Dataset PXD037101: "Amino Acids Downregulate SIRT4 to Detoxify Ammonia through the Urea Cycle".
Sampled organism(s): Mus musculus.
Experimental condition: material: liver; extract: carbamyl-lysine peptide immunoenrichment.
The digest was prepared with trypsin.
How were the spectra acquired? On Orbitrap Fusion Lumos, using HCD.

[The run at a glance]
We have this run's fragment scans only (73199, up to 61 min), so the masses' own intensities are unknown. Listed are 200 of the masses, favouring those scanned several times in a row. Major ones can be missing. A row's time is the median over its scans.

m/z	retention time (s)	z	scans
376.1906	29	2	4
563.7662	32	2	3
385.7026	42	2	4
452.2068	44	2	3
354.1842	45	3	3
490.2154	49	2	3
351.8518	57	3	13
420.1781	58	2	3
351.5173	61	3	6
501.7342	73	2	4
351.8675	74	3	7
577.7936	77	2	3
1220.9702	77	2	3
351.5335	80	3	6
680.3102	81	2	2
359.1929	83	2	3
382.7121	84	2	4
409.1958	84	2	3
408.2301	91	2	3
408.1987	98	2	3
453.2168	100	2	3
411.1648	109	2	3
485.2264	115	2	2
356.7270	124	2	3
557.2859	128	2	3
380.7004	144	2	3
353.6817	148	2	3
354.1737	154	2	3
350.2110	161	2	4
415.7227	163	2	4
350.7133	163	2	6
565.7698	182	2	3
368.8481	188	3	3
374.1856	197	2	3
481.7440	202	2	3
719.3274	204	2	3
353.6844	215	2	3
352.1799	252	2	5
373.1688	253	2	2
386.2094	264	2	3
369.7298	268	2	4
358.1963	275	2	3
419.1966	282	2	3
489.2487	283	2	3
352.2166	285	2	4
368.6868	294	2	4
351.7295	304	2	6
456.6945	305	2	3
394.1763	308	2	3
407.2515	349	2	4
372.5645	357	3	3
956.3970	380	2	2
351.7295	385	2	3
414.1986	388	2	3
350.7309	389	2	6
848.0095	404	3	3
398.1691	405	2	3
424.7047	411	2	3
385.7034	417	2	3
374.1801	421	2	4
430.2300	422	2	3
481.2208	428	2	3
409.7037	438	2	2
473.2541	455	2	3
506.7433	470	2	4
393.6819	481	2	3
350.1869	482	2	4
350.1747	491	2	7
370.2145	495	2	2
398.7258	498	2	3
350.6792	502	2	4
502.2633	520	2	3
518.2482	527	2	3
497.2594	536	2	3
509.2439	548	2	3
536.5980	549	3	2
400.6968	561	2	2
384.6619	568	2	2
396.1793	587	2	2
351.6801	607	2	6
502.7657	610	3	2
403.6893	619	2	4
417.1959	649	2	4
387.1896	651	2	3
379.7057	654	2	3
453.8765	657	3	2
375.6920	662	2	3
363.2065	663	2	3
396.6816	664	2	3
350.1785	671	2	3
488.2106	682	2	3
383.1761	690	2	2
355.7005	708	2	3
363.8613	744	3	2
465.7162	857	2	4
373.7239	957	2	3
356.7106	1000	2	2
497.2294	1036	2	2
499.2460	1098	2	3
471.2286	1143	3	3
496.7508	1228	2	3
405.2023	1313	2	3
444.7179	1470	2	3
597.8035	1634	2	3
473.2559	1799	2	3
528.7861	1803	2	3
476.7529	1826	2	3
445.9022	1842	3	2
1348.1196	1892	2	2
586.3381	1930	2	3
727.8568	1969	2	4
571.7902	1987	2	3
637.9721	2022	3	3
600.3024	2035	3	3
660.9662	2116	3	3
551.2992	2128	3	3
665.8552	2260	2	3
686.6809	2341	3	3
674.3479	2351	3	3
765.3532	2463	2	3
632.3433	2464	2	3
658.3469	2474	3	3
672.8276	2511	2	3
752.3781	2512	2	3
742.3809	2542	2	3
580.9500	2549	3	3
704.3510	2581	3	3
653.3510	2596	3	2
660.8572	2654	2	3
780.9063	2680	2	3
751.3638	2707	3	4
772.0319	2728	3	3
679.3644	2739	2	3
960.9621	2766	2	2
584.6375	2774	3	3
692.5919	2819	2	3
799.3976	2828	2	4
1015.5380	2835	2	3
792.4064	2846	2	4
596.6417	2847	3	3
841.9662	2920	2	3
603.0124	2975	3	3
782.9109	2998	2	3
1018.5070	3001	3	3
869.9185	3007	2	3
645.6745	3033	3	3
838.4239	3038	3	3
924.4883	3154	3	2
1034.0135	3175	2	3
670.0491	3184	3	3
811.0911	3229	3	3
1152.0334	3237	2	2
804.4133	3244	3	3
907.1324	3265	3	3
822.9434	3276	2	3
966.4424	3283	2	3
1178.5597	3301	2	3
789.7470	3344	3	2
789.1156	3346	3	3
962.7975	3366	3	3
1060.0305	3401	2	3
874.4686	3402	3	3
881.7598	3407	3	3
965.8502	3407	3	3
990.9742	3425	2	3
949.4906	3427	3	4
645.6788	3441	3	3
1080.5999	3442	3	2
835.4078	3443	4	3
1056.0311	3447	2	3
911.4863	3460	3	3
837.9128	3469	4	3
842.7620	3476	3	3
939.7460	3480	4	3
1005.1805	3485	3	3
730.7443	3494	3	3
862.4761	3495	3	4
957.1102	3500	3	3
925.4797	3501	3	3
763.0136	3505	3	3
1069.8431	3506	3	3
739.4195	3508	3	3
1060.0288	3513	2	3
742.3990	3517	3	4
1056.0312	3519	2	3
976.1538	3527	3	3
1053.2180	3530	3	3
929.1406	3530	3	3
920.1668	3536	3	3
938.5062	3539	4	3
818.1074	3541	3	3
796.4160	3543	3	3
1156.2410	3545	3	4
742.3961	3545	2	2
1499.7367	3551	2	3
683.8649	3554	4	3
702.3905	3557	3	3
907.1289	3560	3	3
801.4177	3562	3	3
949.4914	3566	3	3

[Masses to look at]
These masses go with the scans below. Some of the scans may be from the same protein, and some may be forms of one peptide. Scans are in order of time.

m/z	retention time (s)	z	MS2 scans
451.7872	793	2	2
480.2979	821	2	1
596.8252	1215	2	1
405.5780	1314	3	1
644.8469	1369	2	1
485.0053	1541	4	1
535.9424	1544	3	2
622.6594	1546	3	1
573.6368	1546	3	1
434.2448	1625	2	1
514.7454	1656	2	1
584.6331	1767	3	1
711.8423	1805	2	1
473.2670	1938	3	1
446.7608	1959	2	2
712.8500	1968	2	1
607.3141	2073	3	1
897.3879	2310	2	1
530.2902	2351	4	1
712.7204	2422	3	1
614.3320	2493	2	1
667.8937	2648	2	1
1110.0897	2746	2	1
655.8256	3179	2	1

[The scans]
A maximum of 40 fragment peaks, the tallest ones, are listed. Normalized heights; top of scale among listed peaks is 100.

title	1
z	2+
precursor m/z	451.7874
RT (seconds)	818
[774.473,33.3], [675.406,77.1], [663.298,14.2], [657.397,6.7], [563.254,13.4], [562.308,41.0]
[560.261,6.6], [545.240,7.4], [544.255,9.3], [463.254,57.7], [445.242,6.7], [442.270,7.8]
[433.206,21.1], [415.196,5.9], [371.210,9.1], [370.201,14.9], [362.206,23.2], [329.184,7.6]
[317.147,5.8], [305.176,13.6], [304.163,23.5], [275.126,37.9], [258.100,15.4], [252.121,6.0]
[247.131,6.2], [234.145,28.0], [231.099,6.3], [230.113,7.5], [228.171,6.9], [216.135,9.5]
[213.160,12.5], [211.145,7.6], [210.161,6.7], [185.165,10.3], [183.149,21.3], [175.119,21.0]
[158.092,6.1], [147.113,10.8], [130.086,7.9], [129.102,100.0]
Ion assignments:
- 129.102: y1-H2O
- 130.086: y1-NH3
- 147.113: y1
- 185.165: internal VI-CO
- 210.161: b2-H2O
- 211.145: b2-NH3
- 213.160: internal VI
- 216.135: y2-H2O
- 228.171: b2
- 230.113: internal TGA
- 234.145: y2
- 317.147: internal TGAS
- 329.184: internal VTGA
- 362.206: y4
- 445.242: y5-H2O
- 463.254: y5
- 657.397: y7-H2O
- 675.406: y7
- 774.473: y8
Peptide matches:
1) KVIVTGASK | firm

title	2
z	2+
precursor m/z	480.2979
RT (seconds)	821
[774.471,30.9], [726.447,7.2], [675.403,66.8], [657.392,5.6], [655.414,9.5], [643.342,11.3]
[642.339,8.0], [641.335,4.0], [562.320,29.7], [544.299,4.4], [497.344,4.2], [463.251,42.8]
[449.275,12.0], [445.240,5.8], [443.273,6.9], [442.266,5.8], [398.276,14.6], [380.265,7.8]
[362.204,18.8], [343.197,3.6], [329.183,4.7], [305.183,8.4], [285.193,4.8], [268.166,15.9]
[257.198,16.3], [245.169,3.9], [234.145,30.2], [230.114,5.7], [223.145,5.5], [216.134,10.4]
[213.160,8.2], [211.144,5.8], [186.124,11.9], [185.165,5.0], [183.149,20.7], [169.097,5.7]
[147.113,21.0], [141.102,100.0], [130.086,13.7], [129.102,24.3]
Relative to scan 1, this peptide measures about 57.02 Da heavier. Shared peaks include that scan's y1, y2, y4, y5, y7 and y8. Moved by the same mass: that scan's b2 to 285.193.
Ion assignments:
- 129.102: y1-H2O
- 130.086: y1-NH3
- 147.113: y1
- 185.165: internal VI-CO
- 213.160: internal VI
- 216.134: y2-H2O
- 230.114: internal TGA
- 234.145: y2
- 257.198: a2
- 268.166: b2-NH3
- 285.193: b2
- 305.183: y3
- 329.183: internal VTGA
- 362.204: y4
- 380.265: b3-H2O
- 398.276: b3
- 445.240: y5-H2O
- 463.251: y5
- 497.344: b4
- 562.320: y6
- 655.414: b6
- 657.392: y7-H2O
- 675.403: y7
- 726.447: b7
- 774.471: y8
Peptide matches:
1) K[+57.0215]VIVTGASK | tentative
2) [+57.0215]-KVIVTGASK | speculative
These differ only in where the modification sits.

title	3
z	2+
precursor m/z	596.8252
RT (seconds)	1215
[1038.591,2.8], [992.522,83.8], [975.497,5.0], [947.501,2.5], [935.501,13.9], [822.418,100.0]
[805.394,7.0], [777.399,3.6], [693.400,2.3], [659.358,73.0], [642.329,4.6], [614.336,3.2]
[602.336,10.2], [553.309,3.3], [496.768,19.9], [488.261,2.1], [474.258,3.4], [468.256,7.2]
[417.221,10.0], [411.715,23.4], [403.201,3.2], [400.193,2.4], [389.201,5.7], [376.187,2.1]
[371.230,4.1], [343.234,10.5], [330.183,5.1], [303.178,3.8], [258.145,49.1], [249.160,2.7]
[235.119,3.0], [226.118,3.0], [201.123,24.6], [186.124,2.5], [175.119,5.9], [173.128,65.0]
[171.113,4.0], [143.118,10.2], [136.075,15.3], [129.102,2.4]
Ion assignments:
- 136.075: imm. Y
- 143.118: internal LG-CO
- 171.113: internal LG
- 173.128: a2
- 175.119: y1
- 201.123: b2
- 258.145: b3
- 303.178: y2
- 330.183: y5 2+
- 343.234: a4
- 371.230: b4
- 400.193: y3-NH3
- 403.201: y6-NH3 2+
- 411.715: y6 2+
- 417.221: y3
- 468.256: y7 2+
- 496.768: y8 2+
- 553.309: y9 2+
- 602.336: y4
- 642.329: y5-NH3
- 659.358: y5
- 805.394: y6-NH3
- 822.418: y6
- 935.501: y7
- 975.497: y8-NH3
- 992.522: y8
Peptide matches:
1) SLGLYGK[+57.0215]NQR | good

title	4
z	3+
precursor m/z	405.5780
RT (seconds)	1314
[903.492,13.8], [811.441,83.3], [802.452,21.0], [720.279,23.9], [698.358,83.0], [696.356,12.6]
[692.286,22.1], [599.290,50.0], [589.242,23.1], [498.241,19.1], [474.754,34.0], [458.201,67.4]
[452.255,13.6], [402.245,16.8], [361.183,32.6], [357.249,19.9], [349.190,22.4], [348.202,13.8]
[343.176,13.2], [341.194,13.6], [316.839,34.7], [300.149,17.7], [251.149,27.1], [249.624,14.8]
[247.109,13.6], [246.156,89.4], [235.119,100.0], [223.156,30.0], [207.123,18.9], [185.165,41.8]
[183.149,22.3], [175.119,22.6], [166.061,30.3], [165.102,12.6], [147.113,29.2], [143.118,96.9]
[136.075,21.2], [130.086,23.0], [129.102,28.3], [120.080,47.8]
Ion assignments:
- 175.119: y1
- 185.165: a2
- 402.245: y4
- 452.255: y9 2+
- 802.452: y8
- 903.492: y9
Peptide matches:
1) VIVTGASK[+57.0215]GIGR | speculative

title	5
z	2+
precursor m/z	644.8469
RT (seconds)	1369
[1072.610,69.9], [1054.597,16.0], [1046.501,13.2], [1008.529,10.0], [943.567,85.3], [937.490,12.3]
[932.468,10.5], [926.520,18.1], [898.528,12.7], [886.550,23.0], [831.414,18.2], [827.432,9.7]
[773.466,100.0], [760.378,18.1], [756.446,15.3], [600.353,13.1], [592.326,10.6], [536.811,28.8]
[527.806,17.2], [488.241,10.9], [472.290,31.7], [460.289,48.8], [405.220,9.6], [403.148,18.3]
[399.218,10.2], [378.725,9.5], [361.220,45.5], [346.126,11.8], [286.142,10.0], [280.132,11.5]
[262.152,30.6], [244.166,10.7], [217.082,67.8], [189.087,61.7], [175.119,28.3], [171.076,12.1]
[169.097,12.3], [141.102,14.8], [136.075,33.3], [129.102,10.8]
Ion assignments:
- 175.119: y1
- 189.087: a2
- 217.082: b2
- 262.152: y2
- 346.126: b3
- 361.220: y3
- 378.725: y6-NH3 2+
- 403.148: b4
- 460.289: y4
- 472.290: y8 2+
- 527.806: y9-H2O 2+
- 536.811: y9 2+
- 592.326: y10-H2O 2+
- 756.446: y6-NH3
- 773.466: y6
- 886.550: y7
- 943.567: y8
- 1054.597: y9-H2O
- 1072.610: y9
Peptide matches:
1) SEEGLQK[+57.0215]VVSR | fair

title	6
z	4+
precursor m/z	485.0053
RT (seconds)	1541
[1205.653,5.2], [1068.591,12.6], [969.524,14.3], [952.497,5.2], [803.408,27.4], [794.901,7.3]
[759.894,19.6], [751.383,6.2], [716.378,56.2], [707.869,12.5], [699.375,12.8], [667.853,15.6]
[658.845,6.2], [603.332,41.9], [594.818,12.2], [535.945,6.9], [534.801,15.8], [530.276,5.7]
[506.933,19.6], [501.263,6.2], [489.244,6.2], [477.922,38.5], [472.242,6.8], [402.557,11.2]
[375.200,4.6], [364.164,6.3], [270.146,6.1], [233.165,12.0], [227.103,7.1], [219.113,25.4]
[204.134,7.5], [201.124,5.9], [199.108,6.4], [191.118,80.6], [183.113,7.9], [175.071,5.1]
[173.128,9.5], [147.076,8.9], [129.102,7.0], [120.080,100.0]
Ion assignments:
- 120.080: imm. F
- 129.102: y1-H2O
- 147.076: internal SS-CO
- 173.128: internal LS-CO
- 175.071: internal SS
- 183.113: internal LS-H2O
- 191.118: a2
- 199.108: internal PE-CO
- 201.124: internal LS
- 204.134: y2
- 219.113: b2
- 227.103: internal PE
- 364.164: internal PEH
- 375.200: y4
- 402.557: y11 3+
- 477.922: y13 3+
- 489.244: y5
- 506.933: y14 3+
- 534.801: y10 2+
- 535.945: y15 3+
- 594.818: y11-NH3 2+
- 603.332: y11 2+
- 658.845: y12-H2O 2+
- 667.853: y12 2+
- 699.375: y7
- 707.869: y13-NH3 2+
- 716.378: y13 2+
- 751.383: y14-NH3 2+
- 759.894: y14 2+
- 794.901: y15-NH3 2+
- 803.408: y15 2+
- 952.497: y9-NH3
- 969.524: y9
- 1068.591: y10
- 1205.653: y11
Peptide matches:
1) AFLSSPEHVNRPINGNGK | firm

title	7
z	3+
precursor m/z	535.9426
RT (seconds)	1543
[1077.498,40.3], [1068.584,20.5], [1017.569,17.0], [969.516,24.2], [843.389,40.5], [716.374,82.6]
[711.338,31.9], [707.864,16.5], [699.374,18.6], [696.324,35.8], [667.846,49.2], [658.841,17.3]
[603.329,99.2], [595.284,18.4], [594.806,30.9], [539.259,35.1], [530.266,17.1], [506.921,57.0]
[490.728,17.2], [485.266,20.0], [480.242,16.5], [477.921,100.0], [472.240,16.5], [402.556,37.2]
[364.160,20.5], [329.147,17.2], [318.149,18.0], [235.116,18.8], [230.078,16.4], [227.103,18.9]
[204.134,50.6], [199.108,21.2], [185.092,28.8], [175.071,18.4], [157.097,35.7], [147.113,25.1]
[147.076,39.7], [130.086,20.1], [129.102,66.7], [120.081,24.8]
Relative to scan 6, this peptide measures about 331.19 Da lighter. The peaks in common include scan 6's y2, y7, y9, y10, y11 2+, y12 2+, y13 2+ and y13 3+.
Ion assignments:
- 129.102: y1-H2O
- 130.086: y1-NH3
- 147.076: a2
- 147.113: y1
- 157.097: internal SP-CO
- 175.071: b2
- 185.092: internal SP
- 199.108: internal PE-CO
- 204.134: y2
- 227.103: internal PE
- 364.160: internal PEH
- 477.921: y13 3+
- 485.266: y9 2+
- 530.266: p-NH3 3+
- 594.806: y11-NH3 2+
- 603.329: y11 2+
- 658.841: y12-H2O 2+
- 667.846: y12 2+
- 699.374: y7
- 707.864: y13-NH3 2+
- 716.374: y13 2+
- 969.516: y9
- 1068.584: y10
Peptide matches:
1) SSPEHVNRPINGNGK | firm

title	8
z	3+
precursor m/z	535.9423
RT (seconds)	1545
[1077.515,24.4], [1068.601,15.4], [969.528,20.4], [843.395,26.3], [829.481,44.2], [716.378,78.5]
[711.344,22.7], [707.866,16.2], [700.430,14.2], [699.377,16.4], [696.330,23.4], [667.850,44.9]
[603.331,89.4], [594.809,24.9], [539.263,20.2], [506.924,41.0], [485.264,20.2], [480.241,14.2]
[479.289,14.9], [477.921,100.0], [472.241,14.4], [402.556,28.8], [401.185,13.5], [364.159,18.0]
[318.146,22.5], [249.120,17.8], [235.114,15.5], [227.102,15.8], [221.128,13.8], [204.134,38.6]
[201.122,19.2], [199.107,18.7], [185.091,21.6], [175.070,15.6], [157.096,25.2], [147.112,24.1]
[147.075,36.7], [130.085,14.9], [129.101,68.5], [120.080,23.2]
The same precursor as scan 7 and at about the same time. Recurring here: that scan's y7, y9, y9 2+, y10, y11 2+, y12 2+, y13 2+ and y13 3+.
Ion assignments:
- 129.101: y1-H2O
- 130.085: y1-NH3
- 147.075: a2
- 147.112: y1
- 157.096: internal SP-CO
- 175.070: b2
- 185.091: internal SP
- 199.107: internal PE-CO
- 204.134: y2
- 227.102: internal PE
- 364.159: internal PEH
- 477.921: y13 3+
- 485.264: y9 2+
- 594.809: y11-NH3 2+
- 603.331: y11 2+
- 667.850: y12 2+
- 699.377: y7
- 707.866: y13-NH3 2+
- 716.378: y13 2+
- 969.528: y9
- 1068.601: y10
Peptide matches:
1) SSPEHVNRPINGNGK | firm

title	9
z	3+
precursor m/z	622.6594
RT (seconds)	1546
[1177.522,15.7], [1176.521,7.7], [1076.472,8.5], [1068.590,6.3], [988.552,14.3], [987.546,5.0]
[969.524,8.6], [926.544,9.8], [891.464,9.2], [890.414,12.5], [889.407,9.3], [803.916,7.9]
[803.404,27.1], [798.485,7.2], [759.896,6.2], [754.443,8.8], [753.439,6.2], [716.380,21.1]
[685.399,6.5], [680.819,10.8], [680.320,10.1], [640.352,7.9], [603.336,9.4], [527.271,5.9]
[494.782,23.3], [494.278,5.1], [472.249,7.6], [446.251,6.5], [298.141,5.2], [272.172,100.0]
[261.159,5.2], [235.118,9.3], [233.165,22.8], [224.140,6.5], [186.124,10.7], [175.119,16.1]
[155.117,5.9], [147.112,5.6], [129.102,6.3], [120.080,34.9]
Compared with scan 6, this peptide measures about 71.04 Da lighter. Recurring here: scan 6's y9, y10, y11 2+, y13 2+, y14 2+ and y15 2+.
Ion assignments:
- 120.080: imm. F
- 129.102: y1-H2O
- 147.112: y1
- 186.124: y2-H2O
- 233.165: a2
- 261.159: b2
- 603.336: y11 2+
- 716.380: y13 2+
- 759.896: y14 2+
- 803.404: y15 2+
- 969.524: y9
- 1068.590: y10
Peptide matches:
1) FLSSPEHVNRPINGNGK | good

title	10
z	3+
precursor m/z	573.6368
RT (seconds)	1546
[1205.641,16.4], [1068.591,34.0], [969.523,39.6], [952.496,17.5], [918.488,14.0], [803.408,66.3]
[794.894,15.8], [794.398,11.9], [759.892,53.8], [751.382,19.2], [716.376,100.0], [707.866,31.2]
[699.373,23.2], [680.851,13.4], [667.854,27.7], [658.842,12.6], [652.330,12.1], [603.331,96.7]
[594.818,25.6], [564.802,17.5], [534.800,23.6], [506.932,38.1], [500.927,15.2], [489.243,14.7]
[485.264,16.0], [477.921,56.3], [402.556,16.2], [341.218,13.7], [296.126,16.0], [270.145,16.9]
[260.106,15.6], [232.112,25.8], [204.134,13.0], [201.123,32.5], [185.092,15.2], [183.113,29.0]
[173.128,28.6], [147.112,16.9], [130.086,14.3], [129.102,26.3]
Compared with scan 7, this peptide measures about 113.08 Da heavier. Shared peaks include scan 7's y7, y9, y9 2+, y10, y11 2+, y12 2+, y13 2+ and y13 3+.
Ion assignments:
- 129.102: y1-H2O
- 130.086: y1-NH3
- 147.112: y1
- 173.128: a2
- 183.113: b2-H2O
- 185.092: internal SP
- 201.123: b2
- 204.134: y2
- 270.145: b3-H2O
- 477.921: y13 3+
- 485.264: y9 2+
- 489.243: y5
- 506.932: y14 3+
- 534.800: y10 2+
- 594.818: y11-NH3 2+
- 603.331: y11 2+
- 658.842: y12-H2O 2+
- 667.854: y12 2+
- 699.373: y7
- 707.866: y13-NH3 2+
- 716.376: y13 2+
- 751.382: y14-NH3 2+
- 759.892: y14 2+
- 794.398: y15-H2O 2+
- 794.894: y15-NH3 2+
- 803.408: y15 2+
- 952.496: y9-NH3
- 969.523: y9
- 1068.591: y10
- 1205.641: y11
Peptide matches:
1) LSSPEHVNRPINGNGK | firm

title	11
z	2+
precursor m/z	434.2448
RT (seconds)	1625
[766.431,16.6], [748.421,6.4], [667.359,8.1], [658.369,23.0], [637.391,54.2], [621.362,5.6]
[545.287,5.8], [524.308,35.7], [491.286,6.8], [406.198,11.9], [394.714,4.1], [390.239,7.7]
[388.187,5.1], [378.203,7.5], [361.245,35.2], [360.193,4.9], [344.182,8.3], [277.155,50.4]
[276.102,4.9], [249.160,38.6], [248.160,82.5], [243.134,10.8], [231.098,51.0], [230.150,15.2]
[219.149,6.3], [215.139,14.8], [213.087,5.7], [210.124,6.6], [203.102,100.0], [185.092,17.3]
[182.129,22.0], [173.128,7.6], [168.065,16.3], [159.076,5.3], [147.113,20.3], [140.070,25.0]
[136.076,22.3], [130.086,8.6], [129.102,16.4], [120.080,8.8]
Ion assignments:
- 129.102: y1-H2O
- 130.086: y1-NH3
- 136.076: imm. Y
- 147.113: y1
- 203.102: a2
- 213.087: b2-H2O
- 215.139: internal IT
- 230.150: y2-H2O
- 231.098: b2
- 243.134: internal EL
- 248.160: y2
- 249.160: internal LY-CO
- 277.155: internal LY
- 344.182: b3
- 360.193: internal YIT-H2O
- 361.245: y3
- 378.203: internal YIT
- 388.187: internal ELY-H2O
- 390.239: internal LYI
- 406.198: internal ELY
- 491.286: internal LYIT
- 524.308: y4
- 637.391: y5
- 748.421: y6-H2O
- 766.431: y6
Peptide matches:
1) TELYITK | firm

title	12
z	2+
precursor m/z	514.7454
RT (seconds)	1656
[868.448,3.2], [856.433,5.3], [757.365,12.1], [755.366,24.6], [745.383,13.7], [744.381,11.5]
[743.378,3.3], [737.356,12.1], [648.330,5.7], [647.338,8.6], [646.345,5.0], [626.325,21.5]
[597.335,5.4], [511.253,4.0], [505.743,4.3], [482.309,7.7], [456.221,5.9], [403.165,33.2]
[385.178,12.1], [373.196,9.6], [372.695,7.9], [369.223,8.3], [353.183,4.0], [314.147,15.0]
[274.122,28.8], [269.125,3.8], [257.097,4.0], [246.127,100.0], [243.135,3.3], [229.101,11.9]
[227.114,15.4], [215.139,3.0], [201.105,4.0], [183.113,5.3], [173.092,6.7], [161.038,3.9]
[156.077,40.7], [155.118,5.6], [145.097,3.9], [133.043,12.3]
Ion assignments:
- 133.043: a1
- 156.077: y1
- 215.139: internal LE-CO
- 227.114: y2
- 243.135: internal LE
- 246.127: a2
- 274.122: b2
- 314.147: y3
- 385.178: y4
- 403.165: b3
- 456.221: y5
- 505.743: p-H2O 2+
- 626.325: y7
- 737.356: y8-H2O
- 755.366: y8
- 868.448: y9
Peptide matches:
1) C[+57.0215]LELGAASAH | firm

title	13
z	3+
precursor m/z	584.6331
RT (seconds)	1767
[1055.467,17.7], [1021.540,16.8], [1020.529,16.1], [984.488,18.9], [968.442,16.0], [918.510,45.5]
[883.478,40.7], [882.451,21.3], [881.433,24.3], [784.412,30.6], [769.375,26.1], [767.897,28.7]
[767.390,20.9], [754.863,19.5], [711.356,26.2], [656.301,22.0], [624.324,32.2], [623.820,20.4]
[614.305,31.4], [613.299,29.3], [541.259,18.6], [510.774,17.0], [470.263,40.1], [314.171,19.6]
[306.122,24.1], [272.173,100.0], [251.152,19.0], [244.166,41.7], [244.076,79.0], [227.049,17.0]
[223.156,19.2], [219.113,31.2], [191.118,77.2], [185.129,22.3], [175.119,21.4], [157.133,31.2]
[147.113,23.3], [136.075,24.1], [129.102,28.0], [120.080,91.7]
Compared with scan 6, the neutral mass is about 185.11 Da lighter. The peaks in common include that scan's b2. Shifted by that mass, divided by the ion's charge: scan 6's y9 to 784.412 (y7 here), y10 to 883.478 (y8 here), y11 to 1020.529 (y9 here), y11 2+ to 510.774 (y9 2+ here), y13 2+ to 623.820 (y11 2+ here).
Ion assignments:
- 120.080: imm. F
- 191.118: a2
- 219.113: b2
- 510.774: y9 2+
- 623.820: y11 2+
- 767.390: y14 2+
- 767.897: y14 2+ M+1
- 784.412: y7
- 883.478: y8
- 1020.529: y9
- 1021.540: y9 M+1
Peptide matches:
1) AFLSSPEHVNRPINGN | fair

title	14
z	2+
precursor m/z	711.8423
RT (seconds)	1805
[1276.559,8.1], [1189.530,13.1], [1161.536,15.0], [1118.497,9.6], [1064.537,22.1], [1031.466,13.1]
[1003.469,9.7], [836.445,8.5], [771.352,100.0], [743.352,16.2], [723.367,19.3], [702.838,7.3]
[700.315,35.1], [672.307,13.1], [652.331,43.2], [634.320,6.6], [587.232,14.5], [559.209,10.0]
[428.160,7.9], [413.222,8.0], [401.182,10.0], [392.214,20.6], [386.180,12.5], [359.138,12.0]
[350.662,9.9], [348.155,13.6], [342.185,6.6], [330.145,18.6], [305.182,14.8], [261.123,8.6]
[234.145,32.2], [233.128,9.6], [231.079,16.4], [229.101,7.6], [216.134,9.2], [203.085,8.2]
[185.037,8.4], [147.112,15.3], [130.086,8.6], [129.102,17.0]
Ion assignments:
- 129.102: y1-H2O
- 130.086: y1-NH3
- 147.112: y1
- 203.085: a2
- 216.134: y2-H2O
- 229.101: internal PM
- 231.079: b2
- 233.128: internal PY-CO
- 234.145: y2
- 261.123: internal PY
- 305.182: y3
- 330.145: internal PYS-H2O
- 342.185: internal PMI
- 348.155: internal PYS
- 359.138: b3
- 392.214: y4
- 413.222: internal PMIA
- 587.232: b5
- 634.320: y6-H2O
- 652.331: y6
- 700.315: b6
- 702.838: p-H2O 2+
- 723.367: y7
- 743.352: a7
- 771.352: b7
- 836.445: y8
- 1003.469: a9
- 1031.466: b9
- 1064.537: y10
- 1118.497: b10
- 1161.536: a11
- 1189.530: b11
- 1276.559: b12
Peptide matches:
1) M[+15.9949]T[-18.0106]QPMIAPYSASK | good

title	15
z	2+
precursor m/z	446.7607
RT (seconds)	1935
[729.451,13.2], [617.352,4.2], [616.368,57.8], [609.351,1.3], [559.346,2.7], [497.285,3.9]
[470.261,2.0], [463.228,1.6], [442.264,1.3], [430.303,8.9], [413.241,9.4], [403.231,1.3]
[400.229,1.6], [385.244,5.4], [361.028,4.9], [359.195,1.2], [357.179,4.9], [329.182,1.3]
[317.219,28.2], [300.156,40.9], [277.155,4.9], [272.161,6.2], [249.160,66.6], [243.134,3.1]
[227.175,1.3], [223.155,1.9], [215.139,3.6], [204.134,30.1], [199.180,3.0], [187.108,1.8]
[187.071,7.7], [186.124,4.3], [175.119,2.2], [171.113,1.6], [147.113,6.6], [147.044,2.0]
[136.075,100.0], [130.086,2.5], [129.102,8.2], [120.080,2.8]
Ion assignments:
- 129.102: y1-H2O
- 130.086: y1-NH3
- 136.075: imm. Y
- 147.113: y1
- 171.113: internal IG
- 186.124: y2-H2O
- 187.071: internal GE
- 187.108: y2-NH3
- 199.180: internal II-CO
- 204.134: y2
- 215.139: internal EI-CO
- 227.175: internal II
- 243.134: internal EI
- 249.160: a2
- 277.155: b2
- 300.156: internal IGE
- 317.219: y3
- 413.241: internal IGEI
- 430.303: y4
- 559.346: y5
- 616.368: y6
- 729.451: y7
Peptide matches:
1) YIGEIIGK | firm

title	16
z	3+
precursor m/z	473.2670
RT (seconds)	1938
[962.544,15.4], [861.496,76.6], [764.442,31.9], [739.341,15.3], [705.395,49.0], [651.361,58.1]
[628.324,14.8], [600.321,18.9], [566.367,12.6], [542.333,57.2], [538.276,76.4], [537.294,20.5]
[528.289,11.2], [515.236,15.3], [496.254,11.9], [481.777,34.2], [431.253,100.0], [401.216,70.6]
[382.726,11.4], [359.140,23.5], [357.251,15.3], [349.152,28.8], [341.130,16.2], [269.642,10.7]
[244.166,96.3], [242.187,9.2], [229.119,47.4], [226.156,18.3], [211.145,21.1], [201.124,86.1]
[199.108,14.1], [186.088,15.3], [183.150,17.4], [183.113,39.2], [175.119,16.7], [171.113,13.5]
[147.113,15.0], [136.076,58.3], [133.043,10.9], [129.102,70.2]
Ion assignments:
- 129.102: y1-H2O
- 133.043: imm. C(cam)
- 136.076: imm. Y
- 147.113: y1
- 226.156: y2-H2O
- 242.187: b2
- 244.166: y2
- 341.130: internal PTC[+57.0215]-H2O
- 349.152: internal YGQ
- 357.251: y3
- 359.140: internal PTC[+57.0215]
- 542.333: y5
- 600.321: b5
- 705.395: y6
Peptide matches:
1) LKPTC[+57.0215]LYGQLPK | firm

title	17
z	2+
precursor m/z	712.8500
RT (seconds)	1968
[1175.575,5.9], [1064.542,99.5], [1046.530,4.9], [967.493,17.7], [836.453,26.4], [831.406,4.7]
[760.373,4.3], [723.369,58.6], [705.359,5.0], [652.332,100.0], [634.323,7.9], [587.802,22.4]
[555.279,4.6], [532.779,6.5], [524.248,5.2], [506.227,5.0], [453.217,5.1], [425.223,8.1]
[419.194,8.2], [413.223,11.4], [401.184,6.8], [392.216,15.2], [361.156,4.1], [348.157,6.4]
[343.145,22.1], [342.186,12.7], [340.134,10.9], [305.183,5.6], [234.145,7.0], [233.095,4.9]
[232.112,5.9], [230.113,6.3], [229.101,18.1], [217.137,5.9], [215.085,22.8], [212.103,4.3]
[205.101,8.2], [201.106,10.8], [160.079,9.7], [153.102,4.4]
Against scan 14, the neutral mass is about 2.02 Da heavier. Shared peaks include scan 14's y2, y3, y4, y6, y7, y8 and y10. Moved by the same mass: scan 14's b2 to 233.095, b3 to 361.156.
Ion assignments:
- 201.106: internal PM-CO
- 205.101: a2
- 212.103: internal TQ-H2O
- 215.085: b2-H2O
- 229.101: internal PM
- 230.113: internal TQ
- 233.095: b2
- 234.145: y2
- 305.183: y3
- 342.186: internal PMI
- 343.145: b3-H2O
- 348.157: internal PYS
- 361.156: b3
- 392.216: y4
- 413.223: internal PMIA
- 419.194: internal APYS
- 506.227: internal PYSAS
- 532.779: y10 2+
- 555.279: y5
- 587.802: y11-H2O 2+
- 634.323: y6-H2O
- 652.332: y6
- 705.359: y7-H2O
- 723.369: y7
- 836.453: y8
- 967.493: y9
- 1046.530: y10-H2O
- 1064.542: y10
- 1175.575: y11-NH3
Peptide matches:
1) MTQPMIAPYSASK | firm

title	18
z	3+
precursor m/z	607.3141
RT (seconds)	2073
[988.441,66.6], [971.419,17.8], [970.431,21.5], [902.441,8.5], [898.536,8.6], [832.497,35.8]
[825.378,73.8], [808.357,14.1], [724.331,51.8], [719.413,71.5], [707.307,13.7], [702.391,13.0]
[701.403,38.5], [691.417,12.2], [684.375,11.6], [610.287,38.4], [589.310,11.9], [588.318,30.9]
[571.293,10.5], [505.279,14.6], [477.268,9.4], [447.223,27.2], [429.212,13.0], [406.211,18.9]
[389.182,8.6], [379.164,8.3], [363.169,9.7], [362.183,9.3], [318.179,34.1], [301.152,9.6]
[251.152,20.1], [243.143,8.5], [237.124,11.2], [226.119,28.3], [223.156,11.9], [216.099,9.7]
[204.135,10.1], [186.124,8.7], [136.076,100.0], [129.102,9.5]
Ion assignments:
- 129.102: y1-H2O
- 136.076: imm. Y
- 186.124: y2-H2O
- 204.135: y2
- 216.099: internal TN
- 226.119: b2-NH3
- 301.152: y3-NH3
- 318.179: y3
- 379.164: internal YTN
- 389.182: b3-NH3
- 406.211: b3
- 429.212: y4-H2O
- 447.223: y4
- 505.279: b4
- 588.318: b5-H2O
- 610.287: y5
- 691.417: a6
- 701.403: b6-H2O
- 702.391: b6-NH3
- 707.307: y6-NH3
- 719.413: b6
- 724.331: y6
- 808.357: y7-NH3
- 825.378: y7
- 832.497: b7
- 970.431: y8-H2O
- 971.419: y8-NH3
- 988.441: y8
Peptide matches:
1) GK[+57.0215]YVTLIYTNYENGK | tentative
2) [+57.0215]-GKYVTLIYTNYENGK | speculative
These differ only in where the modification sits.

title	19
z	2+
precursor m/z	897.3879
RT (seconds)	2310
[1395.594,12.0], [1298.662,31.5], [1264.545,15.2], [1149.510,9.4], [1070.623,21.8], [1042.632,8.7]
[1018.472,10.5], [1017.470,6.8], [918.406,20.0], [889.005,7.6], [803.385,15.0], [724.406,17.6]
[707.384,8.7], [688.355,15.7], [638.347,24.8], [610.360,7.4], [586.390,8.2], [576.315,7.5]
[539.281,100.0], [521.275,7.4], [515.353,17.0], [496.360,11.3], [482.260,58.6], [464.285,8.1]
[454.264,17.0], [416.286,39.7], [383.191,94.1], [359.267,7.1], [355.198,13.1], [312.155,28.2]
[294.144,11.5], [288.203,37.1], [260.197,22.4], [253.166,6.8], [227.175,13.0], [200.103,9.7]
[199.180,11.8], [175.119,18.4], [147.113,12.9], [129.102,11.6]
Ion assignments:
- 175.119: y1
- 288.203: y2
- 688.355: y6
- 803.385: y7
- 918.406: y8
- 1017.470: y9
Peptide matches:
1) EAAQMDMVN[+0.9840]DGVEDLR | good

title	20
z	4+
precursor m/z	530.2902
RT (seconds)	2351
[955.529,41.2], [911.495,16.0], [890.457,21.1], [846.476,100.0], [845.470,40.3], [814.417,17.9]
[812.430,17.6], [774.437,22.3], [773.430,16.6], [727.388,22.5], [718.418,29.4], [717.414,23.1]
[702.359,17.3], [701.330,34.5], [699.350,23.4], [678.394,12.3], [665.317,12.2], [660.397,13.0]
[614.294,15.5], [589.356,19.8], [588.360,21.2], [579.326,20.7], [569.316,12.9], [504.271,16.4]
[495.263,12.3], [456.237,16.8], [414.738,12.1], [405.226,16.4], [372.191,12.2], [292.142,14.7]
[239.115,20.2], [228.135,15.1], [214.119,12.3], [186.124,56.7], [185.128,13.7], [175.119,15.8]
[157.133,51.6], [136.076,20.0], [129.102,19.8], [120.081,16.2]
Ion assignments:
- 120.081: imm. F
- 129.102: y1-H2O
- 157.133: a2
- 185.128: b2
- 186.124: y2-H2O
- 292.142: internal PGH
- 372.191: y4
- 405.226: internal LPGH
- 589.356: b6
- 614.294: y6
- 701.330: y7
- 814.417: y8
- 890.457: y16 2+
Peptide matches:
1) ALPGHLKPFETLLSQNQ[-17.0265]GGK | speculative
2) ALPGHLKPFETLLSQN[-17.0265]QGGK | speculative
3) ALPGHLKPFETLLSQ[-17.0265]NQGGK | speculative
These differ only in where the modification sits.

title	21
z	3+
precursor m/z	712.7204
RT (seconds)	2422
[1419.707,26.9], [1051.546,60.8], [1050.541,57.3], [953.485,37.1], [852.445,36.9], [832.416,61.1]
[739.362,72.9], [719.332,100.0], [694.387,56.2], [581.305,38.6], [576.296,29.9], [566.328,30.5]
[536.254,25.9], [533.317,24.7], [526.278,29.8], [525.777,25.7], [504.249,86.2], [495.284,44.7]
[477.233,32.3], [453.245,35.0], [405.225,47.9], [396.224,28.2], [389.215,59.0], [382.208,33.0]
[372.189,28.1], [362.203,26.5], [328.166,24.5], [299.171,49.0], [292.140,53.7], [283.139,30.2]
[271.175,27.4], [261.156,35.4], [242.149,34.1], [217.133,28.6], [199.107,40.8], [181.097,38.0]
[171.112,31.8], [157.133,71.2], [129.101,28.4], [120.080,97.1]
Ion assignments:
- 120.080: imm. F
- 129.101: y1-H2O
- 157.133: a2
- 261.156: y3
- 292.140: internal PGH
- 372.189: y4-NH3
- 389.215: y4
- 405.225: internal LPGH
- 533.317: internal PGHLK
- 719.332: y7
- 832.416: y8
- 1419.707: y13
Peptide matches:
1) ALPGHLKPFETLLSQN[+0.9840]QGGK | good

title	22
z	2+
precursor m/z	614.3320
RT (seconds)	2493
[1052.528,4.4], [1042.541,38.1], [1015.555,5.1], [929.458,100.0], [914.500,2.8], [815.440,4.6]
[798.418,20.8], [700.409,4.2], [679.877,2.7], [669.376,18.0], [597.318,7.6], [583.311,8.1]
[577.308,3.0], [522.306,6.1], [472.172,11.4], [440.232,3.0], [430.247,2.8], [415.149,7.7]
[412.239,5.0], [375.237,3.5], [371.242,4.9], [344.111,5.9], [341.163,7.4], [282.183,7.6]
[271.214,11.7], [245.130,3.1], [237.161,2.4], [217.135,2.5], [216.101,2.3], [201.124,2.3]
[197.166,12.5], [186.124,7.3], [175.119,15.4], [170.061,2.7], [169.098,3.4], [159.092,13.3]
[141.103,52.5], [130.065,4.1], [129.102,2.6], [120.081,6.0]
Ion assignments:
- 120.081: imm. F
- 175.119: y1
- 201.124: internal SL
- 271.214: a2
- 282.183: b2-NH3
- 375.237: y3
- 412.239: b3-H2O
- 430.247: b3
- 522.306: y4
- 669.376: y5
- 798.418: y6
- 929.458: y7
- 1042.541: y8
Peptide matches:
1) K[+57.0215]IMEFFSLR | fair
2) [+57.0215]-KIMEFFSLR | speculative
These differ only in where the modification sits.

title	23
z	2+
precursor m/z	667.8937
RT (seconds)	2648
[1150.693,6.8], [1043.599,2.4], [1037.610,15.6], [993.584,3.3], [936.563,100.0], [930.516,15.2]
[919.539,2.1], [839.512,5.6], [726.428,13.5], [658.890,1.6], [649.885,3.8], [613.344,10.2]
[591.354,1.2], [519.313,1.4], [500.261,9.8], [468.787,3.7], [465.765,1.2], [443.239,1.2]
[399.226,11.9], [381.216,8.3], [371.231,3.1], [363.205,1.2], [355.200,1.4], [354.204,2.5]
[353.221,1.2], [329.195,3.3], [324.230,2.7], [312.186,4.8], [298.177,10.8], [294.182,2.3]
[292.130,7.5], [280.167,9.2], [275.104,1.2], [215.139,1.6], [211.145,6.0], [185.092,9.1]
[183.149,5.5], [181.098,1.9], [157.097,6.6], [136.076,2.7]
Ion assignments:
- 157.097: a2
- 183.149: internal PL-CO
- 185.092: b2
- 211.145: internal PL
- 215.139: internal LT
- 280.167: b3-H2O
- 298.177: b3
- 324.230: internal PIL
- 329.195: y3
- 355.200: y7-NH3 2+
- 371.231: a4
- 381.216: b4-H2O
- 399.226: b4
- 443.239: y4
- 468.787: y9 2+
- 500.261: y5
- 519.313: y10 2+
- 591.354: b6-H2O
- 613.344: y6
- 658.890: p-H2O 2+
- 726.428: y7
- 839.512: y8
- 919.539: y9-NH3
- 936.563: y9
- 1037.610: y10
- 1150.693: y11
Peptide matches:
1) SPLTPILLGNPGR | firm

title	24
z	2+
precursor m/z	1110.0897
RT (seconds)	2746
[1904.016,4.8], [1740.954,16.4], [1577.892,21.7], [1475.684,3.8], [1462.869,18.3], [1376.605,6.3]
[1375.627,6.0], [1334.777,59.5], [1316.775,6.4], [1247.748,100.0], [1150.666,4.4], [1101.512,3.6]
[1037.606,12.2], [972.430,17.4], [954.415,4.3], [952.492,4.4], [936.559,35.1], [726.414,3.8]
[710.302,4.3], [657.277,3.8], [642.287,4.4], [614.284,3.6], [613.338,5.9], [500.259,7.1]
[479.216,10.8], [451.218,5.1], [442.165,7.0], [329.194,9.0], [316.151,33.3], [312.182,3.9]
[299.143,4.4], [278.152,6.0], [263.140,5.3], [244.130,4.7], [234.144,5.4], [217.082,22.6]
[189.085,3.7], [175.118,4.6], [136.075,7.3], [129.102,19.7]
Relative to scan 23, this peptide measures about 884.39 Da heavier. Recurring here: scan 23's y3, y5, y6, y7, y9 and y10.
Ion assignments:
- 136.075: imm. Y
- 175.118: y1
- 189.085: a2
- 217.082: b2
- 244.130: internal DK
- 263.140: internal VY
- 316.151: b3
- 329.194: y3
- 451.218: a4
- 479.216: b4
- 500.259: y5
- 613.338: y6
- 614.284: a5
- 642.287: b5
- 726.414: y7
- 936.559: y9
- 954.415: b8-H2O
- 972.430: b8
- 1037.606: y10
- 1247.748: y12
- 1316.775: y13-H2O
- 1334.777: y13
- 1462.869: y14
- 1577.892: y15
- 1740.954: y16
- 1904.016: y17
Peptide matches:
1) SEVYYDKSPLTPILLGNPGR | firm

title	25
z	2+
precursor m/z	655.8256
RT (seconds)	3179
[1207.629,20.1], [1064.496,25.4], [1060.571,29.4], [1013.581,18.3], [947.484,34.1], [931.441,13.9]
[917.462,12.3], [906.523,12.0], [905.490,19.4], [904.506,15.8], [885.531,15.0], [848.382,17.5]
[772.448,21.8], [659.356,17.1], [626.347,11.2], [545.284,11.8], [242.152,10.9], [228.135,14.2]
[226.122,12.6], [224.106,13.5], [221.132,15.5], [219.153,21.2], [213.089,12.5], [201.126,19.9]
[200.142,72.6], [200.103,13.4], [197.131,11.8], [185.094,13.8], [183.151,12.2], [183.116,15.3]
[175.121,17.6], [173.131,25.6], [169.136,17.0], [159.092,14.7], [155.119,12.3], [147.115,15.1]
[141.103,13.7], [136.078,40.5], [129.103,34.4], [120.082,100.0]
Ion assignments: nothing assigned
Peptide matches: not identified

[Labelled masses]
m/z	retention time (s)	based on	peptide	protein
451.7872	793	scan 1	KVIVTGASK	Hsd11b1
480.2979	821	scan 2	K[+57.0215]VIVTGASK (site uncertain)	Hsd11b1
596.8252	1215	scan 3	SLGLYGK[+57.0215]NQR	Gstp1 (or a close relative)
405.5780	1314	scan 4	VIVTGASK[+57.0215]GIGR (only a guess)	Hsd11b1, if the peptide is right
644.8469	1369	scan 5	SEEGLQK[+57.0215]VVSR (uncertain)	Hsd11b1, if the peptide is right
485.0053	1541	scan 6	AFLSSPEHVNRPINGNGK	Gstp1 (or a close relative)
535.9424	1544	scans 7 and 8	SSPEHVNRPINGNGK	Gstp1 (or a close relative)
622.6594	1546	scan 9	FLSSPEHVNRPINGNGK	Gstp1 (or a close relative)
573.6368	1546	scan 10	LSSPEHVNRPINGNGK	Gstp1 (or a close relative)
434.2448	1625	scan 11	TELYITK	Hsd11b1
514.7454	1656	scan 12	C[+57.0215]LELGAASAH	Hsd11b1
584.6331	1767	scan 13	AFLSSPEHVNRPINGN (uncertain)	Gstp1 (or a close relative), if the peptide is right
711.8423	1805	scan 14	M[+15.9949]T[-18.0106]QPMIAPYSASK	Hsd11b1
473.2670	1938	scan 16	LKPTC[+57.0215]LYGQLPK	Gstp1 (or a close relative)
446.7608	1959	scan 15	YIGEIIGK	Atp5mg
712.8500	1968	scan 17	MTQPMIAPYSASK	Hsd11b1
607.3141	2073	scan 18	GK[+57.0215]YVTLIYTNYENGK (uncertain)	Gstp1, if the peptide is right
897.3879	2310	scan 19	EAAQMDMVN[+0.9840]DGVEDLR	Gstp1
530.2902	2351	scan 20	ALPGHLKPFETLLSQNQ[-17.0265]GGK (only a guess)	Gstp1 (or a close relative), if the peptide is right
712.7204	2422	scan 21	ALPGHLKPFETLLSQN[+0.9840]QGGK	Gstp1 (or a close relative)
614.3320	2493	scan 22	K[+57.0215]IMEFFSLR (site uncertain)	Hsd11b1
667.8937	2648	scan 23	SPLTPILLGNPGR	Hsd11b1
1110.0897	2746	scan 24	SEVYYDKSPLTPILLGNPGR	Hsd11b1
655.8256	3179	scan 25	unknown	-

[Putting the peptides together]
- Scans 1, 2, 11, 12, 14, 17, 22, 23 and 24: 7 peptides of 11-beta-hydroxysteroid dehydrogenase 1 (Hsd11b1, P50172). These scans cover residues 36-44, 78-87, 175-187, 199-205 and 254-282 of its 292 residues. Scans 4 and 5 may belong here too.
- Scans 3, 6, 7, 8, 9, 10, 16, 19 and 21: 8 peptides of Glutathione S-transferase P 1 (Gstp1, P19157). These scans cover residues 44-55, 76-101, 122-141 and 192-209 of its 210 residues. 7 of the peptides could also come from a close relative. Scans 13, 18 and 20 may belong here too.